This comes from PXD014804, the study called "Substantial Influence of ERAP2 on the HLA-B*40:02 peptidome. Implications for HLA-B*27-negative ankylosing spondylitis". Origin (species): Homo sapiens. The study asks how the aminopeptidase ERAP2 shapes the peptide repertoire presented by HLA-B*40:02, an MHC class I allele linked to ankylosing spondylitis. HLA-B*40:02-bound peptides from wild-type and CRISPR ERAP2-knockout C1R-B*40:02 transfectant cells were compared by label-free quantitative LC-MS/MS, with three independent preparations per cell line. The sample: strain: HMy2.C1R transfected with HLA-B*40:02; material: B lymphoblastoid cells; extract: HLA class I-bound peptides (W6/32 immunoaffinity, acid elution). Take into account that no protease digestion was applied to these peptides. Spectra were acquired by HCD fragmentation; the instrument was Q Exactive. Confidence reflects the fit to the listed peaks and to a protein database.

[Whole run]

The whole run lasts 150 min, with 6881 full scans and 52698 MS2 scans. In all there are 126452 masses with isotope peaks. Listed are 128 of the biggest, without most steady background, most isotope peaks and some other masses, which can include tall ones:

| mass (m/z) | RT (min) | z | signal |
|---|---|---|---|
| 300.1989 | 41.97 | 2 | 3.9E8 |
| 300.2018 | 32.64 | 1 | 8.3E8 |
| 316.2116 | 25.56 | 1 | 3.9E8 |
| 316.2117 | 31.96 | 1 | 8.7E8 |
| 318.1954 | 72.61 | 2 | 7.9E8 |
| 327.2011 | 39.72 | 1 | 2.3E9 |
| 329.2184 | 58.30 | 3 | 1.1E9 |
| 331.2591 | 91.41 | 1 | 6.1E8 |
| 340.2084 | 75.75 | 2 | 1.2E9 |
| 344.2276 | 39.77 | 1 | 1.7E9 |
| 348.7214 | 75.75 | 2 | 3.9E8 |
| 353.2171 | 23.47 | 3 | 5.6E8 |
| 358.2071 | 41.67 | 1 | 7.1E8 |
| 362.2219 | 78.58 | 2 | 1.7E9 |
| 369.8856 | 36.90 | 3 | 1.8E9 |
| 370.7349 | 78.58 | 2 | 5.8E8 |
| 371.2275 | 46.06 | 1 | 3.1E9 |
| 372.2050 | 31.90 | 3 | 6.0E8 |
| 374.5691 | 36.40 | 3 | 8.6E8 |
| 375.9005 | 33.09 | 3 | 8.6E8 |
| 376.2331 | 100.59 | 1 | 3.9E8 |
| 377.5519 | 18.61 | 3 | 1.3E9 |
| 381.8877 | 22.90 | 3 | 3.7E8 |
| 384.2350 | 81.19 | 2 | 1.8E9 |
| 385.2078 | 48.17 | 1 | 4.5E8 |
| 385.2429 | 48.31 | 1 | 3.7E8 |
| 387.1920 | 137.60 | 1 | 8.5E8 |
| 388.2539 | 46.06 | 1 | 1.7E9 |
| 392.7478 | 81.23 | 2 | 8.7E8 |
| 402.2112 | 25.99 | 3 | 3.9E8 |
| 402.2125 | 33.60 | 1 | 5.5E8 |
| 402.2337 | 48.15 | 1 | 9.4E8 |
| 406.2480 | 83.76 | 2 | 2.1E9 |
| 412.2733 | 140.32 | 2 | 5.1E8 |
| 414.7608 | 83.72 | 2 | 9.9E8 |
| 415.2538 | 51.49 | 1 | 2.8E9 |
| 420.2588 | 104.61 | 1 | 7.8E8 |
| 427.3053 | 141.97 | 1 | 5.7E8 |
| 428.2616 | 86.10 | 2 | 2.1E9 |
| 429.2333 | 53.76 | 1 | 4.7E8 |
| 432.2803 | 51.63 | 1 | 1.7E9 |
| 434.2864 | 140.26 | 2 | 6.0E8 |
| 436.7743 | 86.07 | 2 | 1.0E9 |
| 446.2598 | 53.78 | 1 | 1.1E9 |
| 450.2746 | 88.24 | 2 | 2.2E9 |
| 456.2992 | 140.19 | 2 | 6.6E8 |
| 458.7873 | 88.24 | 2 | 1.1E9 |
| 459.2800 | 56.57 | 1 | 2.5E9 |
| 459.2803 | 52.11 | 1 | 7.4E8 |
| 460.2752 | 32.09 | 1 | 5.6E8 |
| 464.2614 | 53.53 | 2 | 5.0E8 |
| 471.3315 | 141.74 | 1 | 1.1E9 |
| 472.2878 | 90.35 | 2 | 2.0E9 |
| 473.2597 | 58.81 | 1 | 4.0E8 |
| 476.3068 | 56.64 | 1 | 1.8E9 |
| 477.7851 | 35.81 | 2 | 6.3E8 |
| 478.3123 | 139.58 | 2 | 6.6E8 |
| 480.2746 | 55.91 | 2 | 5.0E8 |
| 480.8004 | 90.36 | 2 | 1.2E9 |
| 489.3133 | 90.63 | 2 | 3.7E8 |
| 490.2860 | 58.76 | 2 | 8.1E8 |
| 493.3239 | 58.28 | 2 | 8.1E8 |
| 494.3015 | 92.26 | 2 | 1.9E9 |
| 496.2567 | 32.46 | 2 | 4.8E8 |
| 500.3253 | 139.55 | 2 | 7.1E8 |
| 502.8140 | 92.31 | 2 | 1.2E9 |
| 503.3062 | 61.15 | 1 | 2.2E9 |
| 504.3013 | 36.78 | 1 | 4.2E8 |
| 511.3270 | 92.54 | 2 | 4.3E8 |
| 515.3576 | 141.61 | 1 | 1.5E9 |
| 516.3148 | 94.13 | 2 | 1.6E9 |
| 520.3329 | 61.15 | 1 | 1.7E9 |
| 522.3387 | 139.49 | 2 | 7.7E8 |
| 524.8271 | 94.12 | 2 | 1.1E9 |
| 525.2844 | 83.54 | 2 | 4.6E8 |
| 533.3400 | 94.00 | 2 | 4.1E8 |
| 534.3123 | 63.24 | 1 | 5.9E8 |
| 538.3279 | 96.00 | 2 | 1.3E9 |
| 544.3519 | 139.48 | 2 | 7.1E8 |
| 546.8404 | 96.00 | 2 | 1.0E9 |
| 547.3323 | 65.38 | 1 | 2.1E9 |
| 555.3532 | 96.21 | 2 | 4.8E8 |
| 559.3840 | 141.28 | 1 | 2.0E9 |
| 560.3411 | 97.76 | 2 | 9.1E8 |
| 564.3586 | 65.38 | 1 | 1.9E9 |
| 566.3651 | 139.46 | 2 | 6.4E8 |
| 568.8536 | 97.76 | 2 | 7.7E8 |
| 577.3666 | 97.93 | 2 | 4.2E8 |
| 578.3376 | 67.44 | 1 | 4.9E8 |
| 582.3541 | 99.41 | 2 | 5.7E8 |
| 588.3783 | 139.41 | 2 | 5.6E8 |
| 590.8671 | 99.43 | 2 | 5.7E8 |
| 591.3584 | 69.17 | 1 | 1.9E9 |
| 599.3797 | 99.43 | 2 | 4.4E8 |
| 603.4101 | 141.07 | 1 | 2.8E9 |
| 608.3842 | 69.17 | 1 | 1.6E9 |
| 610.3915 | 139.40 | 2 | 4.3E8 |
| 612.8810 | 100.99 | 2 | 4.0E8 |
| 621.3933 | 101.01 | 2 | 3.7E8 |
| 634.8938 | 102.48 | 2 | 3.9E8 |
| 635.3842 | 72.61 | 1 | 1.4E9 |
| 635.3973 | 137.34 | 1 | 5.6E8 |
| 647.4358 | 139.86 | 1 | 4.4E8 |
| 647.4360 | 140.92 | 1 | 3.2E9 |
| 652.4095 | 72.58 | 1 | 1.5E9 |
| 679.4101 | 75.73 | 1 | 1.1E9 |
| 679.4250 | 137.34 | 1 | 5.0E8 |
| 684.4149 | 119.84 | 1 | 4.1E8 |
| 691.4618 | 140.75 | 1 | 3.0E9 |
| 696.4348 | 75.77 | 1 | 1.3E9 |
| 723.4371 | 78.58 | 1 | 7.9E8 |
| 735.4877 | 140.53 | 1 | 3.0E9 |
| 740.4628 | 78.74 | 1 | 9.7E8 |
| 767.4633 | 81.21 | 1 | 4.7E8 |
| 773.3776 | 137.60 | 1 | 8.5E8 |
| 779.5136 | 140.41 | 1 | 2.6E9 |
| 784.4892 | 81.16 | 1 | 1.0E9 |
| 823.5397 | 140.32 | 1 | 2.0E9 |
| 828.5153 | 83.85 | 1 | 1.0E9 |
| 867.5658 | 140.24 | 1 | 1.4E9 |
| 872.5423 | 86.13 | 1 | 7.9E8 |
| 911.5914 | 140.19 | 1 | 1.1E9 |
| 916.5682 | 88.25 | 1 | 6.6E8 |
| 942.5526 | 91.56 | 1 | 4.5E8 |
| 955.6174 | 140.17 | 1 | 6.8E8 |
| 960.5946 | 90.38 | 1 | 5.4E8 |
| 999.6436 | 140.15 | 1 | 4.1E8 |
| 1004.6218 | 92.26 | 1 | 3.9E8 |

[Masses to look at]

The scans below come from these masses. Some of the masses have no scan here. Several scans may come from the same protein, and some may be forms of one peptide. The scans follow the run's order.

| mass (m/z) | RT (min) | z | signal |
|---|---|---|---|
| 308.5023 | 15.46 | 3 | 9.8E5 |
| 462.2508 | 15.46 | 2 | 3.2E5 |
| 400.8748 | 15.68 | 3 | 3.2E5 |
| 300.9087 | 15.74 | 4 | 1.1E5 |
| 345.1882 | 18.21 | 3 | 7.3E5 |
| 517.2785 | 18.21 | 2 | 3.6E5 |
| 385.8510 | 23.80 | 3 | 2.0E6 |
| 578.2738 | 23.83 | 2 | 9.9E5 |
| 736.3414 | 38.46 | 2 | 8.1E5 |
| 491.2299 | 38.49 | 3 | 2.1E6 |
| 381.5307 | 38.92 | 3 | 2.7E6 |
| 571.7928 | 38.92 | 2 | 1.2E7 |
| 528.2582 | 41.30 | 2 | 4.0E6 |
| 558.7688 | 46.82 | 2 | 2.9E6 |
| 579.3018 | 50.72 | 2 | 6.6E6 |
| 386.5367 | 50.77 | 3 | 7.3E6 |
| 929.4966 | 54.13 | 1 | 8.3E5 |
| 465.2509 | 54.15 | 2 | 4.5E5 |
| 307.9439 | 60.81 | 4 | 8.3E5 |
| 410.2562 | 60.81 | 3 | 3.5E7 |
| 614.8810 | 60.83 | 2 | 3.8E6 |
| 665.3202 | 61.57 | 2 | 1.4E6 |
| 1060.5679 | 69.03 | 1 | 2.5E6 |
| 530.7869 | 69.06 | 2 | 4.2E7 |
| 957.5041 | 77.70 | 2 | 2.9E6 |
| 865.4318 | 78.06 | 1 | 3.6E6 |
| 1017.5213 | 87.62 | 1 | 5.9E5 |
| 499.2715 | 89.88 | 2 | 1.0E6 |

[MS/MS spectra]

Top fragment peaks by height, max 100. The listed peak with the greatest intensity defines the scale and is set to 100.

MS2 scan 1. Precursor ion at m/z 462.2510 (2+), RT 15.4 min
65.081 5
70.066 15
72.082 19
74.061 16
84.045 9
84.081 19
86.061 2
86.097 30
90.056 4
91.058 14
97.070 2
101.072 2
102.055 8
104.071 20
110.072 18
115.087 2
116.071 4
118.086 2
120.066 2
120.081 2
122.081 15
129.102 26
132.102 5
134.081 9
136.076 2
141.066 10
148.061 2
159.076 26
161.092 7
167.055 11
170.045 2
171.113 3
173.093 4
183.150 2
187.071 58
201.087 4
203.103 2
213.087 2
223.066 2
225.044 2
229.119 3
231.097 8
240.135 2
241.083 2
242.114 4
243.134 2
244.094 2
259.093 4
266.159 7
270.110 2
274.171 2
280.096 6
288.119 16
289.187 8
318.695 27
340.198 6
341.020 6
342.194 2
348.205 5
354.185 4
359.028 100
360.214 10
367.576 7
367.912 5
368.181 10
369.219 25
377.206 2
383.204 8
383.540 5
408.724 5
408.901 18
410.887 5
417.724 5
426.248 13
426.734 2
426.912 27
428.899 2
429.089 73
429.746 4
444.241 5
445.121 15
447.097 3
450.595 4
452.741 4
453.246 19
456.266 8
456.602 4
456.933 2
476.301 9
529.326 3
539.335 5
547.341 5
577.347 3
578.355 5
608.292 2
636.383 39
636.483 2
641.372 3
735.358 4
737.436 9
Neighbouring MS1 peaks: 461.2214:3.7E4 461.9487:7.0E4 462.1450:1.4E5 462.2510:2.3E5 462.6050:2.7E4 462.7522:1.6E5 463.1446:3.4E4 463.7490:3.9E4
Peak assignments: 90.056 (y1 +A) | 161.092 (y2 +A) | 289.187 (y3 +K) | 426.248 (y4 +H) | 539.335 (y5 +I) | 636.383 (y6 +P) | 318.695 (y6 2+) | 737.436 (y7 +T) | 369.219 (y7 2+) | 187.071 (b2 +GE) | 288.119 (b3 +T) | 417.724 (b8 2+) | 360.214 (y7-H2O 2+) | 270.110 (b3-H2O) | 408.724 (b8-H2O 2+) | 159.076 (a2) | 453.246 (precursor-H2O 2+) | 348.205 (int(PIH)) | 476.301 (int(PIHK)) | 70.066 (P immonium) | 74.061 (T immonium) | 84.045 (E-H2O immonium) | 84.081 (K-NH3 immonium) | 86.097 (L/I immonium) | 102.055 (E immonium) | 110.072 (H immonium)
Proposed peptides:
* GETPIHKAA 0.99
Source protein: Ankyrin repeat domain-containing protein 10 (ANKRD10, Q9NXR5)

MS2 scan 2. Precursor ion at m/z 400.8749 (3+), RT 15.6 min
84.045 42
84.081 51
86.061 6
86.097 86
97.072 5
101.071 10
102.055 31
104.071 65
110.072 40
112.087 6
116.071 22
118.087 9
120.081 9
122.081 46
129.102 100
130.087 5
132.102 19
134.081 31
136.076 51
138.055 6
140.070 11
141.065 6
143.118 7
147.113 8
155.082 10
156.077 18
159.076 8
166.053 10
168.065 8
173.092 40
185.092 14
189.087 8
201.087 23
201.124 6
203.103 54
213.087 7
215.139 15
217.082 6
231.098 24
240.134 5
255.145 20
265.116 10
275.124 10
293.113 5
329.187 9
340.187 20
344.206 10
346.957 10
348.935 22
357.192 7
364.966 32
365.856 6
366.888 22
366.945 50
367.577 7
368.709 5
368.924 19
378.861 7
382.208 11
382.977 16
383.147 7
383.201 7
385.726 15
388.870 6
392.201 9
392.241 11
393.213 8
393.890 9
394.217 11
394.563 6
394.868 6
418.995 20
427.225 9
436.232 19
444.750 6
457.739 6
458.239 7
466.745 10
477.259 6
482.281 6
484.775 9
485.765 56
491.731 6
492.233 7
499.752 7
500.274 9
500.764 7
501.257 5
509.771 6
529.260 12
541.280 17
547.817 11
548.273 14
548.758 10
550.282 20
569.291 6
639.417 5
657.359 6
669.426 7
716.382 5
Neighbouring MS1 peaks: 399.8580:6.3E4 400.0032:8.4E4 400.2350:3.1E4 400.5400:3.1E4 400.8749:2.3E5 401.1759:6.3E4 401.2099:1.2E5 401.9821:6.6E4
Peak assignments: 118.087 (y1 +V) | 255.145 (y2 +H) | 392.201 (y3 +H) | 529.260 (y4 +H) | 657.359 (y5 +K) | 329.187 (y5 2+) | 385.726 (y6 2+ +L) | 485.765 (y8 2+ +AE) | 550.282 (y9 2+ +E) | 231.098 (b2 +TE) | 477.259 (y8-NH3 2+) | 541.280 (y9-H2O 2+) | 213.087 (b2-H2O) | 203.103 (a2) | 394.868 (precursor-H2O 3+) | 84.045 (E-H2O immonium) | 84.081 (K-NH3 immonium) | 86.097 (L/I immonium) | 102.055 (E immonium) | 110.072 (H immonium)
Proposed peptides:
* TEAELKHHHV 0.99
Source protein: Nesprin-2 (SYNE2, Q8WXH0)

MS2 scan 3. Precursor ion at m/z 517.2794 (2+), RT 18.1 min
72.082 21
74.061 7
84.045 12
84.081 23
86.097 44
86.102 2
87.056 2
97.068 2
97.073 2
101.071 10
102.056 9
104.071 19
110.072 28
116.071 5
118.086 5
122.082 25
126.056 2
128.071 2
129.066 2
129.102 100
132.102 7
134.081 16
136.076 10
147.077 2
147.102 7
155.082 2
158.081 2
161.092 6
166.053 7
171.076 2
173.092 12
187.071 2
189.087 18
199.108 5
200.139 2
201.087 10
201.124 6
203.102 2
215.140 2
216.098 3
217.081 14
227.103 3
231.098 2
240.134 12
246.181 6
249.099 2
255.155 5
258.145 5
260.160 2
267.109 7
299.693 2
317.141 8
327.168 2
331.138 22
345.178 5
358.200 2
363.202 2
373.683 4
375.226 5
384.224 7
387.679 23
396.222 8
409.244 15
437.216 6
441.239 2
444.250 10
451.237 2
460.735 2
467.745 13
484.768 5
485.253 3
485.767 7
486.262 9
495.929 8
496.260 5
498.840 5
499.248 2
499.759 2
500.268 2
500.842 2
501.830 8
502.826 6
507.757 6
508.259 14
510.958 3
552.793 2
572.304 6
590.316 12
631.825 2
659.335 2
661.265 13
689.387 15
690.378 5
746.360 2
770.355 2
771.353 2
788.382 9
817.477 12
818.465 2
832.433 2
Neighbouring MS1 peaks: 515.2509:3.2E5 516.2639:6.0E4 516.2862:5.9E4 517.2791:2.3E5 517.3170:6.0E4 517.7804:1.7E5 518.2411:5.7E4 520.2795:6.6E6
Peak assignments: 118.086 (y1 +V) | 246.181 (y2 +K) | 375.226 (y3 +E) | 590.316 (y5 +SQ) | 689.387 (y6 +V) | 817.477 (y7 +K) | 409.244 (y7 2+) | 217.081 (b2 +SE) | 345.178 (b3 +K) | 444.250 (b4 +V) | 659.335 (b6 +SQ) | 788.382 (b7 +E) | 358.200 (y3-NH3) | 486.262 (y4-NH3) | 572.304 (y5-H2O) | 327.168 (b3-H2O) | 771.353 (b7-NH3) | 189.087 (a2) | 72.082 (V immonium) | 84.045 (E-H2O immonium) | 84.081 (K-NH3 immonium) | 101.071 (Q immonium) | 102.056 (E immonium)
Proposed peptides:
* SEKVSQEKV 0.99
Source protein: Ectonucleoside triphosphate diphosphohydrolase 1 (ENTPD1, P49961)

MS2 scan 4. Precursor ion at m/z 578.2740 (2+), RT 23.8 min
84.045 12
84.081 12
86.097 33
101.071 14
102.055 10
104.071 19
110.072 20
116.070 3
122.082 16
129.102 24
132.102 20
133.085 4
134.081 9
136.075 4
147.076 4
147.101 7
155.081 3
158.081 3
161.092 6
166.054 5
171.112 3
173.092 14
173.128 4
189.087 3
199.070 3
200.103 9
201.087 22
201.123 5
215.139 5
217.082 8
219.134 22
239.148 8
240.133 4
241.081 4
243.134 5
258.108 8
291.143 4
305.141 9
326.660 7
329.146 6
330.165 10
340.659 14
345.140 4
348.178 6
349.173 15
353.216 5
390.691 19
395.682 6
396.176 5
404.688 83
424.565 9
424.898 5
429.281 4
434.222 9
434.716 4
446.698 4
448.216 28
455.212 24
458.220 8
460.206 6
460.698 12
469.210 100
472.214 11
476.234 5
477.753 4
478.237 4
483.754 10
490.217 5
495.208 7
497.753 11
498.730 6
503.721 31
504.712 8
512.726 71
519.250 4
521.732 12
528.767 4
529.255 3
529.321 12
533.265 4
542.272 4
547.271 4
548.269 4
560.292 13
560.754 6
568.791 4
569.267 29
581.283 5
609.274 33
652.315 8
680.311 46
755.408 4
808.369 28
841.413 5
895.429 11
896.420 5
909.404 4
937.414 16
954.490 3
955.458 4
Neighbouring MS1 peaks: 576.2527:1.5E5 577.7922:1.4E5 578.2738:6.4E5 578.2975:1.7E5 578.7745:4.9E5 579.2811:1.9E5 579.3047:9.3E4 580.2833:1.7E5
Peak assignments: 132.102 (y1 +L) | 219.134 (y2 +S) | 348.178 (y3 +E) | 476.234 (y4 +Q) | 547.271 (y5 +A) | 955.458 (y8 +RDH) | 478.237 (y8 2+) | 201.087 (b2 +AE) | 472.214 (b4 +RD) | 609.274 (b5 +H) | 305.141 (b5 2+) | 680.311 (b6 +A) | 340.659 (b6 2+) | 808.369 (b7 +Q) | 404.688 (b7 2+) | 937.414 (b8 +E) | 469.210 (b8 2+) | 512.726 (b9 2+ +S) | 201.123 (y2-H2O) | 330.165 (y3-H2O) | 458.220 (y4-H2O) | 395.682 (b7-H2O 2+) | 396.176 (b7-NH3 2+) | 460.206 (b8-H2O 2+) | 460.698 (b8-NH3 2+) | 503.721 (b9-H2O 2+) | 173.092 (a2) | 581.283 (a5) | 652.315 (a6) | 569.267 (precursor-H2O 2+) | 189.087 (int(ES-CO)) | 199.070 (int(ES-H2O)) | 200.103 (int(AQ)) | 217.082 (int(ES)) | 258.108 (int(QE)) | 329.146 (int(AQE)) | 345.140 (int(QES)) | 84.045 (E-H2O immonium) | 86.097 (L/I immonium) | 101.071 (Q immonium) | 102.055 (E immonium) | 110.072 (H immonium)
Proposed peptides:
* AERDHAQESL 0.99
Source protein: DNA-dependent metalloprotease SPRTN (SPRTN, Q9H040)

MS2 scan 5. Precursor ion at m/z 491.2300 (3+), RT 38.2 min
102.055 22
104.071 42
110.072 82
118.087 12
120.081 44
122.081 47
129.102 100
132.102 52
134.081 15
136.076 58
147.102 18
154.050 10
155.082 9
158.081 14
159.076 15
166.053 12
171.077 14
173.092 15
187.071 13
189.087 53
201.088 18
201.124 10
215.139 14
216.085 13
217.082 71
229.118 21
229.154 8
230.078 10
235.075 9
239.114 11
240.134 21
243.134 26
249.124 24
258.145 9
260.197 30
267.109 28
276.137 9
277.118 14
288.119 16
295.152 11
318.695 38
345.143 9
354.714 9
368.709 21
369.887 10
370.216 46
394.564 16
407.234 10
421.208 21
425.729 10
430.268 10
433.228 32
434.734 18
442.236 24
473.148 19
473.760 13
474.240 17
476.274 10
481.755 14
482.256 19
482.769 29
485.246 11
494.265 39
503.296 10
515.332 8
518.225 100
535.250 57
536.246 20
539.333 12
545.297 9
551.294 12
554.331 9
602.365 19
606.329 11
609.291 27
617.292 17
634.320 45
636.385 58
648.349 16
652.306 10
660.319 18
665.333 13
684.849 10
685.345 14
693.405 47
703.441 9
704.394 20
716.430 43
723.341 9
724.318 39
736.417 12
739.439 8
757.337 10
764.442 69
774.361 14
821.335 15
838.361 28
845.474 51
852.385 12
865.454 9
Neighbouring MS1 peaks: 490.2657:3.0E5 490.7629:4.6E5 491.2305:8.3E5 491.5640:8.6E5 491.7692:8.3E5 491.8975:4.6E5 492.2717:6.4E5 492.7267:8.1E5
Peak assignments: 132.102 (y1 +L) | 260.197 (y2 +K) | 407.234 (y3 +M[Oxidation]) | 494.265 (y4 +S) | 609.291 (y5 +D) | 724.318 (y6 +D) | 838.361 (y7 +N) | 258.145 (b2 +KE) | 421.208 (b3 +Y) | 535.250 (b4 +N) | 634.320 (b5 +V) | 430.268 (y4-CH4SO) | 660.319 (y6-CH4SO) | 774.361 (y7-CH4SO) | 821.335 (y7-NH3) | 240.134 (b2-H2O) | 518.225 (b4-NH3) | 617.292 (b5-NH3) | 606.329 (a5) | 102.055 (E immonium) | 136.076 (Y immonium)
Proposed peptides:
* KEYNVNDDSM[Oxidation]KL 0.99
Source protein: Helicase-like transcription factor (HLTF, Q14527)
Looks chimeric with: SEAGPGPRPL (2+, m/z 490.76): 217.082 (b2) | 229.154 (y2) | 288.119 (b3) | 345.143 (b4) | 539.333 (y5) | 636.385 (y6) | 693.405 (y7) | 764.442 (y8)

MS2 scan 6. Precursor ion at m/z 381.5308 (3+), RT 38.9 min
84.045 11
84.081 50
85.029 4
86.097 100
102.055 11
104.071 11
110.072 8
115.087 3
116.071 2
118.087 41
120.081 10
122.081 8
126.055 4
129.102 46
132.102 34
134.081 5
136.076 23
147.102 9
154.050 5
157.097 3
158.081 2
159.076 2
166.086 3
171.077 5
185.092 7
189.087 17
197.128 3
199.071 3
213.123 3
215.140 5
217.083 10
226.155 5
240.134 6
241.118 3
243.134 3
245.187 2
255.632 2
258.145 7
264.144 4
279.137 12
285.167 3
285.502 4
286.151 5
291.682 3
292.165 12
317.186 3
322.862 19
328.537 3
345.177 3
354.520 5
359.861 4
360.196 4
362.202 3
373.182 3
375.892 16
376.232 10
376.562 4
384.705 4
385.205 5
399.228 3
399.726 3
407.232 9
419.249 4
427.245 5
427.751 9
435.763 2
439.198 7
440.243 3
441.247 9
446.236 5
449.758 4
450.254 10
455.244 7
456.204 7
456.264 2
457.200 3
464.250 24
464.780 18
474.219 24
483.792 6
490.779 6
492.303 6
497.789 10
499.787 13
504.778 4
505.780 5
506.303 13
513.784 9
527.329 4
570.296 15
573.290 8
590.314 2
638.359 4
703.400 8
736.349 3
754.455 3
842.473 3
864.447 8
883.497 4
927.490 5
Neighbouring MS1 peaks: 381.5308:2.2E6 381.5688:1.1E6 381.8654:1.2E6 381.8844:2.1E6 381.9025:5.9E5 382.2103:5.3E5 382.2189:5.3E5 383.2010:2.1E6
Peak assignments: 132.102 (y1 +L) | 279.137 (y2 +M[Oxidation]) | 407.232 (y3 +K) | 570.296 (y4 +Y) | 258.145 (b2 +KE) | 345.177 (b3 +S) | 474.219 (b4 +E) | 573.290 (b5 +V) | 736.349 (b6 +Y) | 864.447 (b7 +K) | 215.140 (y2-CH4SO) | 240.134 (b2-H2O) | 241.118 (b2-NH3) | 456.204 (b4-H2O) | 317.186 (a3) | 360.196 (precursor-CH4SO 3+) | 439.198 (int(YKM[Oxidation])) | 84.045 (E-H2O immonium) | 84.081 (K-NH3 immonium) | 86.097 (L/I immonium) | 102.055 (E immonium) | 136.076 (Y immonium)
Proposed peptides:
* KESEVYKM[Oxidation]L 0.99
Source protein: PDZ and LIM domain protein 1 (PDLIM1, O00151)

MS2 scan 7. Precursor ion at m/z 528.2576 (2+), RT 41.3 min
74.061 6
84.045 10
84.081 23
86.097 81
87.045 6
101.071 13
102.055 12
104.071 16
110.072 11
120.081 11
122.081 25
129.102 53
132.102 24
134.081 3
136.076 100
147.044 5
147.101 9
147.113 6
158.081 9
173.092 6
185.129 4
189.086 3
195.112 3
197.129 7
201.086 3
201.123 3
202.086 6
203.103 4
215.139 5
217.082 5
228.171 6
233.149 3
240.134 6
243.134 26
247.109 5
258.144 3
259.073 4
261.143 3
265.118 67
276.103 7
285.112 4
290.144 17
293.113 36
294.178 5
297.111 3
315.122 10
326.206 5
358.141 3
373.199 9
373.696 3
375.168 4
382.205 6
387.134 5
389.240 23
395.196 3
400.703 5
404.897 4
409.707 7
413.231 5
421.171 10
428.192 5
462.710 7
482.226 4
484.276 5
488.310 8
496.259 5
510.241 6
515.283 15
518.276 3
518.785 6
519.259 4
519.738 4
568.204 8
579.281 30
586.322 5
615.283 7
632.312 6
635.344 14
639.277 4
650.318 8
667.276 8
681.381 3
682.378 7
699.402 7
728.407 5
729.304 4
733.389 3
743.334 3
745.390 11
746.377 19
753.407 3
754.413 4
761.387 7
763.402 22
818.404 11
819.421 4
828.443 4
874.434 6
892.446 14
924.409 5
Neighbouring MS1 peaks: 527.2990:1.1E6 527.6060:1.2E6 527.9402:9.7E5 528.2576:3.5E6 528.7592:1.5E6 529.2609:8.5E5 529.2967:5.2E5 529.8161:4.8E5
Peak assignments: 132.102 (y1 +L) | 261.143 (y2 +E) | 389.240 (y3 +K) | 488.310 (y4 +V) | 635.344 (y5 +M[Oxidation]) | 763.402 (y6 +Q) | 382.205 (y6 2+) | 892.446 (y7 +E) | 293.113 (b2 +YE) | 421.171 (b3 +Q) | 568.204 (b4 +M[Oxidation]) | 667.276 (b5 +V) | 924.409 (b7 +KE) | 462.710 (b7 2+) | 243.134 (y2-H2O) | 699.402 (y6-CH4SO) | 745.390 (y6-H2O) | 746.377 (y6-NH3) | 373.199 (y6-H2O 2+) | 373.696 (y6-NH3 2+) | 828.443 (y7-CH4SO) | 874.434 (y7-H2O) | 265.118 (a2) | 639.277 (a5) | 496.259 (precursor-CH4SO 2+) | 519.259 (precursor-H2O 2+) | 519.738 (precursor-NH3 2+) | 228.171 (int(VK)) | 240.134 (int(KE-H2O)) | 247.109 (int(M[Oxidation]V)) | 258.144 (int(KE)) | 276.103 (int(QM[Oxidation])) | 375.168 (int(QM[Oxidation]V)) | 84.045 (E-H2O immonium) | 84.081 (K-NH3 immonium) | 86.097 (L/I immonium) | 101.071 (Q immonium) | 102.055 (E immonium) | 136.076 (Y immonium)
Proposed peptides:
* YEQM[Oxidation]VKEL 0.99
Source protein: NF-kappa-B inhibitor alpha (NFKBIA, P25963)

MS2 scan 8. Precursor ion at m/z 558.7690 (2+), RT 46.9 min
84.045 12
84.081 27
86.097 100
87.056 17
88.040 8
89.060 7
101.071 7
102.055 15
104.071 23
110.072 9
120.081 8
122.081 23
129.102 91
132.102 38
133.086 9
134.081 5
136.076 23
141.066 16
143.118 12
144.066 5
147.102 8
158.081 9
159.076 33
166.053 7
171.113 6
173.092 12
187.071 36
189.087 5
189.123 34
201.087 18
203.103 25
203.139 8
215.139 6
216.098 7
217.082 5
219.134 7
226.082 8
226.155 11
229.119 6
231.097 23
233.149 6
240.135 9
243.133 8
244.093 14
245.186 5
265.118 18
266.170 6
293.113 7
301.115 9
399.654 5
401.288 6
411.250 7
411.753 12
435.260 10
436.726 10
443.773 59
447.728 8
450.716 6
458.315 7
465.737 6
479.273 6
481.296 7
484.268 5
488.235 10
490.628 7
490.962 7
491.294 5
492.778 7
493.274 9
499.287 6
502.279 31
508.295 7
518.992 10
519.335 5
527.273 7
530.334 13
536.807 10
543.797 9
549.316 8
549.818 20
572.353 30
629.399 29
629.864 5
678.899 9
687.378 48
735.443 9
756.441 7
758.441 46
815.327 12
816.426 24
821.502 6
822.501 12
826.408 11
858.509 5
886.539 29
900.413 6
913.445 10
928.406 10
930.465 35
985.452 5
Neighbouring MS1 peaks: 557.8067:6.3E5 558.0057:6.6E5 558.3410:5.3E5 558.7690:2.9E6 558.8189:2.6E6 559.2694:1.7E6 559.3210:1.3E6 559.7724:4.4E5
Peak assignments: 132.102 (y1 +L) | 189.123 (y2 +G) | 458.315 (y4 +RI) | 572.353 (y5 +N) | 687.378 (y6 +D) | 816.426 (y7 +E) | 930.465 (y8 +N) | 465.737 (y8 2+) | 187.071 (b2 +GE) | 301.115 (b3 +N) | 815.327 (b7) | 928.406 (b8 +I) | 171.113 (y2-H2O) | 913.445 (y8-NH3) | 399.654 (b7-NH3 2+) | 159.076 (a2) | 900.413 (a8) | 84.045 (E-H2O immonium) | 86.097 (L/I immonium) | 87.056 (N immonium) | 88.040 (D immonium) | 102.055 (E immonium)
Proposed peptides:
* GENEDNRIGL 0.99
Source protein: Mucolipin-2 (MCOLN2, Q8IZK6)
Looks chimeric with: TEKEVERIL (2+, m/z 558.82): 231.097 (b2) | 245.186 (y2) | 401.288 (y3) | 488.235 (b4) | 530.334 (y4) | 629.399 (y5) | 758.441 (y6) | 886.539 (y7)

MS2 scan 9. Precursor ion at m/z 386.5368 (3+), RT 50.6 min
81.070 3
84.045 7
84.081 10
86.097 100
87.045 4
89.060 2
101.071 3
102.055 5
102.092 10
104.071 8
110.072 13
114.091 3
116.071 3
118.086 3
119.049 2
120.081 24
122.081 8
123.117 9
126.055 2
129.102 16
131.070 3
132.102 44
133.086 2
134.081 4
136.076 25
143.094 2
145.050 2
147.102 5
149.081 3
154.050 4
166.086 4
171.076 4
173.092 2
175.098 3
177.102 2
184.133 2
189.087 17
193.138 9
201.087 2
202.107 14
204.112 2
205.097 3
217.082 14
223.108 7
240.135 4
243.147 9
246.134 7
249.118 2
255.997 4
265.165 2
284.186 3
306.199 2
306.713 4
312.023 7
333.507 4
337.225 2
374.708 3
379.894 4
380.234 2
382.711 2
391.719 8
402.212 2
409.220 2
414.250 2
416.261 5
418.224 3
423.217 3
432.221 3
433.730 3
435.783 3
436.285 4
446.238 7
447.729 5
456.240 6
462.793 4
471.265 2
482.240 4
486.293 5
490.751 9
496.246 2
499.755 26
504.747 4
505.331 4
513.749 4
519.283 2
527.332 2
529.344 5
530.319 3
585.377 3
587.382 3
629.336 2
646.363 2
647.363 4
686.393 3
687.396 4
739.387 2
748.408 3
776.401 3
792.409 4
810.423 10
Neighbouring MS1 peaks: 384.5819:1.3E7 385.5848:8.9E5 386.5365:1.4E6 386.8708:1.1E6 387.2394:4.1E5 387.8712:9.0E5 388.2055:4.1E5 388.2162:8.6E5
Peak assignments: 132.102 (y1 +L) | 471.265 (y8 2+) | 217.082 (b2 +SE) | 629.336 (b6) | 776.401 (b7 +F) | 432.221 (b8 2+ +S) | 513.749 (b9 2+ +Y) | 114.091 (y1-H2O) | 423.217 (b8-H2O 2+) | 504.747 (b9-H2O 2+) | 189.087 (a2) | 748.408 (a7) | 84.045 (E-H2O immonium) | 84.081 (K-NH3 immonium) | 86.097 (L/I immonium) | 102.055 (E immonium) | 120.081 (F immonium) | 136.076 (Y immonium)
Proposed peptides:
* SEARKGFSYL 0.98
Source protein: Cytochrome b-c1 complex subunit Rieske, mitochondrial (UQCRFS1, P47985)

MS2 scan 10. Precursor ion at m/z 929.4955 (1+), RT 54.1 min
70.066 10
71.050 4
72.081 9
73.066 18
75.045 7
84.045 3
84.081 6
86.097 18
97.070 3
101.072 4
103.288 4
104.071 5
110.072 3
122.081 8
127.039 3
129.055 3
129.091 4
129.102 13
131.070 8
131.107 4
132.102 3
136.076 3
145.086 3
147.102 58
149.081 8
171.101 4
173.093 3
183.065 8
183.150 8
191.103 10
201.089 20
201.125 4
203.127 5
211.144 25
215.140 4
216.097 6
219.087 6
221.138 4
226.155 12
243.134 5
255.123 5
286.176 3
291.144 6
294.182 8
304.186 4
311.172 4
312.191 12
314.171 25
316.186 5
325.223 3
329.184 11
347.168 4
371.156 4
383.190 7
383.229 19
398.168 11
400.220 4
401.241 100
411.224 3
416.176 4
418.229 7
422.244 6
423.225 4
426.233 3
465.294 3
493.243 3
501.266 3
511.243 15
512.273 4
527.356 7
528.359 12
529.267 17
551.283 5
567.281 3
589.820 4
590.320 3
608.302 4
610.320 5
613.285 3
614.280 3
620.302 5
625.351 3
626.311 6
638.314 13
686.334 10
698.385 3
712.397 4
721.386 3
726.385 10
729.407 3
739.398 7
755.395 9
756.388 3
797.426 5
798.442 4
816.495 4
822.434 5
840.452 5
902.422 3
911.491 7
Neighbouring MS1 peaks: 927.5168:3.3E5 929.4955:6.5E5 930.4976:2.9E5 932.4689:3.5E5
Peak assignments: 191.103 (y2 +TA) | 304.186 (y3 +L) | 401.241 (y4 +P) | 729.407 (y7 +LSQ) | 201.089 (b2 +AE) | 314.171 (b3 +L) | 529.267 (b5 +SQ) | 626.311 (b6 +P) | 739.398 (b7 +L) | 840.452 (b8 +T) | 383.229 (y4-H2O) | 512.273 (y5-NH3) | 712.397 (y7-NH3) | 383.190 (b4-H2O) | 511.243 (b5-H2O) | 608.302 (b6-H2O) | 721.386 (b7-H2O) | 822.434 (b8-H2O) | 173.093 (a2) | 286.176 (a3) | 501.266 (a5) | 911.491 (precursor-H2O) | 294.182 (int(PLT-H2O)) | 311.172 (int(LSQ-H2O)) | 312.191 (int(PLT)) | 329.184 (int(LSQ)) | 426.233 (int(LSQP)) | 70.066 (P immonium) | 84.045 (E-H2O immonium) | 86.097 (L/I immonium) | 101.072 (Q immonium)
Proposed peptides:
* AELSQPLTA 0.99
Source protein: Retinoblastoma-binding protein 5 (RBBP5, Q15291)

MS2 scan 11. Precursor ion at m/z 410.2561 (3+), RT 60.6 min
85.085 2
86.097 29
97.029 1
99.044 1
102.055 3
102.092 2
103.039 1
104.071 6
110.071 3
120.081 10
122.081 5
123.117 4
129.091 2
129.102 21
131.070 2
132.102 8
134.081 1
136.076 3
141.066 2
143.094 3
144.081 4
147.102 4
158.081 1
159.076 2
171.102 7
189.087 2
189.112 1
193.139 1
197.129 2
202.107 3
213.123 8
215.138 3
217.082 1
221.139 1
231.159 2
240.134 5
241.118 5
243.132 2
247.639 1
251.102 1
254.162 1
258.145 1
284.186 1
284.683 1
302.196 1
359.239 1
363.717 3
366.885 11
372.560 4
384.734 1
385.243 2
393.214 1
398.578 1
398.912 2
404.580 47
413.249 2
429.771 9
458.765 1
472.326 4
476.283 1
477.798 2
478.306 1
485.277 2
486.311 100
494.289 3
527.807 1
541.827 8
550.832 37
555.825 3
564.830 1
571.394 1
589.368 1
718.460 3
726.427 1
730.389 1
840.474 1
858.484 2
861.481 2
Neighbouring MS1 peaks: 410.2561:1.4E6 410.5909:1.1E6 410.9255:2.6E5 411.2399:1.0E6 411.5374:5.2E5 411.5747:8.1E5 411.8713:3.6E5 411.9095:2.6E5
Peak assignments: 132.102 (y1 +L) | 359.239 (y3 +RA) | 472.326 (y4 +L) | 571.394 (y5 +V) | 718.460 (y6 +F) | 486.311 (y8 2+ +PR) | 550.832 (y9 2+ +E) | 258.145 (b2 +KE) | 477.798 (y8-NH3 2+) | 541.827 (y9-H2O 2+) | 240.134 (b2-H2O) | 241.118 (b2-NH3) | 247.639 (b4-NH3 2+) | 404.580 (precursor-NH3 3+) | 254.162 (int(PR)) | 86.097 (L/I immonium) | 102.055 (E immonium) | 120.081 (F immonium)
Proposed peptides:
* KEPRFVLRAL 0.99
Source protein: 26S proteasome non-ATPase regulatory subunit 3 (PSMD3, O43242)

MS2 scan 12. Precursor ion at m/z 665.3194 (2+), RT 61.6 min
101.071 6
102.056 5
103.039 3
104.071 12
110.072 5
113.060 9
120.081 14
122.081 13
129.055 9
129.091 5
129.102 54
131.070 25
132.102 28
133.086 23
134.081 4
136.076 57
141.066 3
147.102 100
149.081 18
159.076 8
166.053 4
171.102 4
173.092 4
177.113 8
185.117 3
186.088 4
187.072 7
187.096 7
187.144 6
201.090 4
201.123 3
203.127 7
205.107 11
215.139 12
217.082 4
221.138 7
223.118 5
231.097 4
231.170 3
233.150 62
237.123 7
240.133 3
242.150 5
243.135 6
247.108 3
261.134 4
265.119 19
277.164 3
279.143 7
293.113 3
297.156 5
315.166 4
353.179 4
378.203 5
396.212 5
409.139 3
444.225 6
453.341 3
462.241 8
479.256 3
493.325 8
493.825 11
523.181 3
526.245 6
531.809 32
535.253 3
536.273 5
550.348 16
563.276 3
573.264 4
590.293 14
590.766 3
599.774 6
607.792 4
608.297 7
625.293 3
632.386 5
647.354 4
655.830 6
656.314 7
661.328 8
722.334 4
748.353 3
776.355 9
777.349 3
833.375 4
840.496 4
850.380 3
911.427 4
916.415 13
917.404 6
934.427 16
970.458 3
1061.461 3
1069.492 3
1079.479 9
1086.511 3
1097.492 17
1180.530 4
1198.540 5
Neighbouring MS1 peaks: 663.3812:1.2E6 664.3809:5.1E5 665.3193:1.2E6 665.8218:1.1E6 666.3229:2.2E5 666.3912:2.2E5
Peak assignments: 132.102 (y1 +L) | 233.150 (y2 +T) | 396.212 (y3 +Y) | 187.072 (b2 +GE) | 315.166 (b3 +K) | 462.241 (b4 +F) | 590.293 (b5 +Q) | 661.328 (b6 +A) | 776.355 (b7 +D) | 833.375 (b8 +G) | 934.427 (b9 +T) | 1097.492 (b10 +Y) | 1198.540 (b11 +T) | 599.774 (b11 2+) | 215.139 (y2-H2O) | 378.203 (y3-H2O) | 479.256 (y4-H2O) | 536.273 (y5-H2O) | 722.334 (y7-H2O) | 563.276 (y10-H2O 2+) | 297.156 (b3-H2O) | 444.225 (b4-H2O) | 573.264 (b5-NH3) | 916.415 (b9-H2O) | 917.404 (b9-NH3) | 1079.479 (b10-H2O) | 1180.530 (b11-H2O) | 590.766 (b11-H2O 2+) | 159.076 (a2) | 1069.492 (a10) | 656.314 (precursor-H2O 2+) | 101.071 (Q immonium) | 102.056 (E immonium) | 120.081 (F immonium) | 136.076 (Y immonium)
Proposed peptides:
* GEKFQADGTYTL 0.99
Source protein: 26S proteasome non-ATPase regulatory subunit 3 (PSMD3, O43242)

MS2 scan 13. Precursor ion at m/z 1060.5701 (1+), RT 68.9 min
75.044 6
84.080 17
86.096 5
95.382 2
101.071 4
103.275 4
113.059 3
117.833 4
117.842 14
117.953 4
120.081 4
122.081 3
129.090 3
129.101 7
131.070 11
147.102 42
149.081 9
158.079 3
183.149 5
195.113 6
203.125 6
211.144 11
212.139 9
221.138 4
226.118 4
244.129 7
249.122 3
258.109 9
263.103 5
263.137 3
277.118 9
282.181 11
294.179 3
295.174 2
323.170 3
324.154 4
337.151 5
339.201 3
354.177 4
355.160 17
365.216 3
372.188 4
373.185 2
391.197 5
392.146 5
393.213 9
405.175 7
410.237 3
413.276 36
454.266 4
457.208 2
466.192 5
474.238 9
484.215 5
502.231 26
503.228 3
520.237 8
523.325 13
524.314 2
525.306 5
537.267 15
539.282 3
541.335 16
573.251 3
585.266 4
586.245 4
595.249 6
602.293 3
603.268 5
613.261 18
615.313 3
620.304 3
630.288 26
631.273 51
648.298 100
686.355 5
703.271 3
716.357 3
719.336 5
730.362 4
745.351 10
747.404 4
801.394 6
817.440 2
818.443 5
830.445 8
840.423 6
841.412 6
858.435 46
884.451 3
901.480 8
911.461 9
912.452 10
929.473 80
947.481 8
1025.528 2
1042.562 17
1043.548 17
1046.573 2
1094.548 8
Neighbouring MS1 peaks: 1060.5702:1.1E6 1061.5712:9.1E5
Peak assignments: 413.276 (y4) | 541.335 (y5 +Q) | 817.440 (y7 +FE) | 244.129 (b2 +KD) | 391.197 (b3 +F) | 520.237 (b4 +E) | 648.298 (b5 +Q) | 745.351 (b6 +P) | 858.435 (b7 +L) | 929.473 (b8 +A) | 502.231 (b4-H2O) | 630.288 (b5-H2O) | 631.273 (b5-NH3) | 840.423 (b7-H2O) | 841.412 (b7-NH3) | 911.461 (b8-H2O) | 912.452 (b8-NH3) | 620.304 (a5) | 830.445 (a7) | 901.480 (a8) | 1042.562 (precursor-H2O) | 1043.548 (precursor-NH3) | 183.149 (int(PL-CO)) | 211.144 (int(PL)) | 226.118 (int(QP)) | 249.122 (int(FE-CO)) | 258.109 (int(EQ)) | 263.103 (int(DF)) | 277.118 (int(FE)) | 282.181 (int(PLA)) | 337.151 (int(EQP-H2O)) | 339.201 (int(QPL)) | 355.160 (int(EQP)) | 392.146 (int(DFE)) | 405.175 (int(FEQ)) | 410.237 (int(QPLA)) | 84.080 (K-NH3 immonium) | 86.096 (L/I immonium) | 101.071 (Q immonium) | 120.081 (F immonium)
Proposed peptides:
* KDFEQPLAI 0.99
Source protein: PDZ and LIM domain protein 1 (PDLIM1, O00151)

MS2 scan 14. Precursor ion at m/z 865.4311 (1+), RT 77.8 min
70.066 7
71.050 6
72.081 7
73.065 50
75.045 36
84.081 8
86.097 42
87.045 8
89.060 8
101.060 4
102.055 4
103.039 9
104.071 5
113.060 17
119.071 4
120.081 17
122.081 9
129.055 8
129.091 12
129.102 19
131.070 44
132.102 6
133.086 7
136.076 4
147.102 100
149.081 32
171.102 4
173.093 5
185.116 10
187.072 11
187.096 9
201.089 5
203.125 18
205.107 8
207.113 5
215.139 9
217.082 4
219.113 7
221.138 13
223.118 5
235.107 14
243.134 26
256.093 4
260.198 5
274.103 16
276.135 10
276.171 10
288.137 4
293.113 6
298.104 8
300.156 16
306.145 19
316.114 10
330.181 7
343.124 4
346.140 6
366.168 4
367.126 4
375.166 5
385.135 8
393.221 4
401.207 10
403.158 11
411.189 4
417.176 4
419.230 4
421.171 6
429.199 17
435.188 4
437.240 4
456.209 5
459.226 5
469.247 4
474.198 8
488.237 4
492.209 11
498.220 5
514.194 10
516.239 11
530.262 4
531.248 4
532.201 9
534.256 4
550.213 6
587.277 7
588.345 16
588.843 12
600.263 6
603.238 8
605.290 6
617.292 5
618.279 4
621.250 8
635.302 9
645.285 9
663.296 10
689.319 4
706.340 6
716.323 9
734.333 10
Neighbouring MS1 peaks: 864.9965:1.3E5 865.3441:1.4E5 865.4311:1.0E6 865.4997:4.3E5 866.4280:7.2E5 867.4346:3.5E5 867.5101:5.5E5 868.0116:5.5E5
Peak assignments: 132.102 (y1 +L) | 437.240 (y4 +SFA) | 243.134 (b2 +LE) | 300.156 (b3 +G) | 429.199 (b4 +E) | 663.296 (b6 +SF) | 734.333 (b7 +A) | 419.230 (y4-H2O) | 605.290 (y6-H2O) | 411.189 (b4-H2O) | 498.220 (b5-H2O) | 645.285 (b6-H2O) | 716.323 (b7-H2O) | 215.139 (a2) | 635.302 (a6) | 706.340 (a7) | 86.097 (L/I immonium) | 102.055 (E immonium) | 120.081 (F immonium)
Proposed peptides:
* LEGESFAL 0.98
Source protein: ADP-ribosylation factor-like protein 2-binding protein (ARL2BP, Q9Y2Y0)

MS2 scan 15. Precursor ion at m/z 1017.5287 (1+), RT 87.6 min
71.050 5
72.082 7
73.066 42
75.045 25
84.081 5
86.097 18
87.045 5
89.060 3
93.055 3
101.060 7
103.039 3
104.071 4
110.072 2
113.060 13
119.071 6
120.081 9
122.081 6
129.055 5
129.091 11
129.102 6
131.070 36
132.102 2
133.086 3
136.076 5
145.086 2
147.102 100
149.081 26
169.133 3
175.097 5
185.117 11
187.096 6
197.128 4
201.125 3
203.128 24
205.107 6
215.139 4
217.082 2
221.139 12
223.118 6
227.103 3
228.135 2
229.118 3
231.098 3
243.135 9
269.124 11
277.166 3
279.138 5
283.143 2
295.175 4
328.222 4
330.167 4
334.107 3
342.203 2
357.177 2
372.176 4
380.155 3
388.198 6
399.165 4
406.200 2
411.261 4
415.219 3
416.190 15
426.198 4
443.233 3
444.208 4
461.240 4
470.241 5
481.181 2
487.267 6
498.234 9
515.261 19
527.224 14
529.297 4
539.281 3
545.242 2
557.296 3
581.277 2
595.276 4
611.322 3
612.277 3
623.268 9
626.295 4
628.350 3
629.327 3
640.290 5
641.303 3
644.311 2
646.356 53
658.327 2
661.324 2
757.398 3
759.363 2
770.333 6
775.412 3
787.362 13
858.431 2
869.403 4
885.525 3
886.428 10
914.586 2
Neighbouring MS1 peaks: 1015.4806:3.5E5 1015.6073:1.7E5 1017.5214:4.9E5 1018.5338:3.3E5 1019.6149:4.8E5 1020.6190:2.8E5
Peak assignments: 132.102 (y1 +L) | 646.356 (y6) | 243.135 (b2 +LE) | 372.176 (b3 +E) | 640.290 (b6 +PGN) | 787.362 (b7 +F) | 886.428 (b8 +V) | 629.327 (y6-NH3) | 757.398 (y7-H2O) | 623.268 (b6-NH3) | 770.333 (b7-NH3) | 869.403 (b8-NH3) | 215.139 (a2) | 759.363 (a7) | 858.431 (a8) | 269.124 (int(PGN)) | 416.190 (int(PGNF)) | 515.261 (int(PGNFV)) | 72.082 (V immonium) | 86.097 (L/I immonium) | 120.081 (F immonium)
Proposed peptides:
* LEEPGNFVL 0.99
Source protein: Nesprin-2 (SYNE2, Q8WXH0)

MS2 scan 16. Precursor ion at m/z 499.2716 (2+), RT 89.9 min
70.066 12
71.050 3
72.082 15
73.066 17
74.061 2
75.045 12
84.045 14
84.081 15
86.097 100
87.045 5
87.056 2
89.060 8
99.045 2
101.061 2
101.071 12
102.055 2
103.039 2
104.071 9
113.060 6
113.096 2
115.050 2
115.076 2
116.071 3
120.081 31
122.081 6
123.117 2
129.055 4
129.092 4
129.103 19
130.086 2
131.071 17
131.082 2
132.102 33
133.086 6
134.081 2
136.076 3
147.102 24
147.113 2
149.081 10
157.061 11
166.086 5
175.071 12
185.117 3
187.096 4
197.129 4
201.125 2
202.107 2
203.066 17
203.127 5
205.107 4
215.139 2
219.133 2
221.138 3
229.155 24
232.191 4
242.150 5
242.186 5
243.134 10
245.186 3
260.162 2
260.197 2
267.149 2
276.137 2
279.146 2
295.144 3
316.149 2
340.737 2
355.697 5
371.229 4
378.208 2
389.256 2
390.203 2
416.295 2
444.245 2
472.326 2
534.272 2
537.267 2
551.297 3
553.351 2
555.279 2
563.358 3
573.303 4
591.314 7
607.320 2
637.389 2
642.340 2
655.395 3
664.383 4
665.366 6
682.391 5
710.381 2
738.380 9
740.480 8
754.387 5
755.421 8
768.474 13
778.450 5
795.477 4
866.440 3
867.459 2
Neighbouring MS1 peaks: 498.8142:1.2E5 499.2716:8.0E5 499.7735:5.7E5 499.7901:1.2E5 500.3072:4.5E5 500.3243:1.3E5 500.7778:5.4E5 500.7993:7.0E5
Peak assignments: 132.102 (y1 +L) | 260.162 (y2 +Q) | 682.391 (y5 +KFF) | 795.477 (y6 +I) | 203.066 (b2 +SD) | 316.149 (b3 +I) | 444.245 (b4 +K) | 591.314 (b5 +F) | 738.380 (b6 +F) | 866.440 (b7 +Q) | 242.150 (y2-H2O) | 243.134 (y2-NH3) | 390.203 (y3-NH3) | 537.267 (y4-NH3) | 665.366 (y5-NH3) | 778.450 (y6-NH3) | 573.303 (b5-H2O) | 175.071 (a2) | 389.256 (int(IKF)) | 551.297 (int(KFFQ)) | 84.045 (Q-NH3 immonium) | 84.081 (K-NH3 immonium) | 86.097 (L/I immonium) | 101.071 (Q immonium) | 120.081 (F immonium)
Proposed peptides:
* SDIKFFQL 0.99
Source protein: Phosphofurin acidic cluster sorting protein 1 (PACS1, Q6VY07)

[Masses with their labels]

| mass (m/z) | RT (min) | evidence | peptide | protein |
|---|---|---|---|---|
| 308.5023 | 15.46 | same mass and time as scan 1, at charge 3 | GETPIHKAA | ANKRD10 |
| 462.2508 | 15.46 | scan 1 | GETPIHKAA | ANKRD10 |
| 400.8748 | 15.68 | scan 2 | TEAELKHHHV | SYNE2 |
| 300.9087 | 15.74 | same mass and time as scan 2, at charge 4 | TEAELKHHHV | SYNE2 |
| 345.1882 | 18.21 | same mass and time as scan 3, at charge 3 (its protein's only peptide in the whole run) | SEKVSQEKV | ENTPD1 (rests on one peptide) |
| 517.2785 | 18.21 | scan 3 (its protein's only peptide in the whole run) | SEKVSQEKV | ENTPD1 (rests on one peptide) |
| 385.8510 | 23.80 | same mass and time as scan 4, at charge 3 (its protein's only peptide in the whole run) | AERDHAQESL | SPRTN (rests on one peptide) |
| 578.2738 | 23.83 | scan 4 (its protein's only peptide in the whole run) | AERDHAQESL | SPRTN (rests on one peptide) |
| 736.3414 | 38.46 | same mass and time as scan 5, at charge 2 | KEYNVNDDSM[Oxidation]KL | HLTF |
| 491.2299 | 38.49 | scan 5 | KEYNVNDDSM[Oxidation]KL | HLTF |
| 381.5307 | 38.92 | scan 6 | KESEVYKM[Oxidation]L | PDLIM1 |
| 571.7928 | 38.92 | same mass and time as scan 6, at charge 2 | KESEVYKM[Oxidation]L | PDLIM1 |
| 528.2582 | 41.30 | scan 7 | YEQM[Oxidation]VKEL | NFKBIA |
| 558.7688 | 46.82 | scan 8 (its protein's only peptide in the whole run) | GENEDNRIGL | MCOLN2 (rests on one peptide) |
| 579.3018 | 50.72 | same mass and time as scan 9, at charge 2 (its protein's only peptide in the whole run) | SEARKGFSYL | UQCRFS1 (rests on one peptide) |
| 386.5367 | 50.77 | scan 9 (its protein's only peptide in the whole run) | SEARKGFSYL | UQCRFS1 (rests on one peptide) |
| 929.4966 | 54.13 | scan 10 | AELSQPLTA | RBBP5 |
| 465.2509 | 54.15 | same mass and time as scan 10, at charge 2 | AELSQPLTA | RBBP5 |
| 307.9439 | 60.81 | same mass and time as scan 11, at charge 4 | KEPRFVLRAL | PSMD3 |
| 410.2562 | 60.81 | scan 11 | KEPRFVLRAL | PSMD3 |
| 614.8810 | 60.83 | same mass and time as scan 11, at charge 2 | KEPRFVLRAL | PSMD3 |
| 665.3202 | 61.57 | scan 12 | GEKFQADGTYTL | PSMD3 |
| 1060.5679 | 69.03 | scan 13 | KDFEQPLAI | PDLIM1 |
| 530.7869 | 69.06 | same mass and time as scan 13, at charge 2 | KDFEQPLAI | PDLIM1 |
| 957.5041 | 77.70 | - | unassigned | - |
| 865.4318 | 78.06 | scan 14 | LEGESFAL | ARL2BP |
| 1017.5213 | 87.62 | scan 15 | LEEPGNFVL | SYNE2 |
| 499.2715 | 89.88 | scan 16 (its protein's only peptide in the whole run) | SDIKFFQL | PACS1 (rests on one peptide) |

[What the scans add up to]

- Scans 2 and 15: 2 peptides of Nesprin-2 (SYNE2, Q8WXH0). These scans cover residues 1278-1286 and 2866-2875 of its 6885 residues.
- Scans 6 and 13: 2 peptides of PDZ and LIM domain protein 1 (PDLIM1, O00151). These scans cover residues 22-30 and 192-200 of its 329 residues.
- Scans 11 and 12: 2 peptides of 26S proteasome non-ATPase regulatory subunit 3 (PSMD3, O43242). These scans cover residues 89-98 and 383-394 of its 534 residues.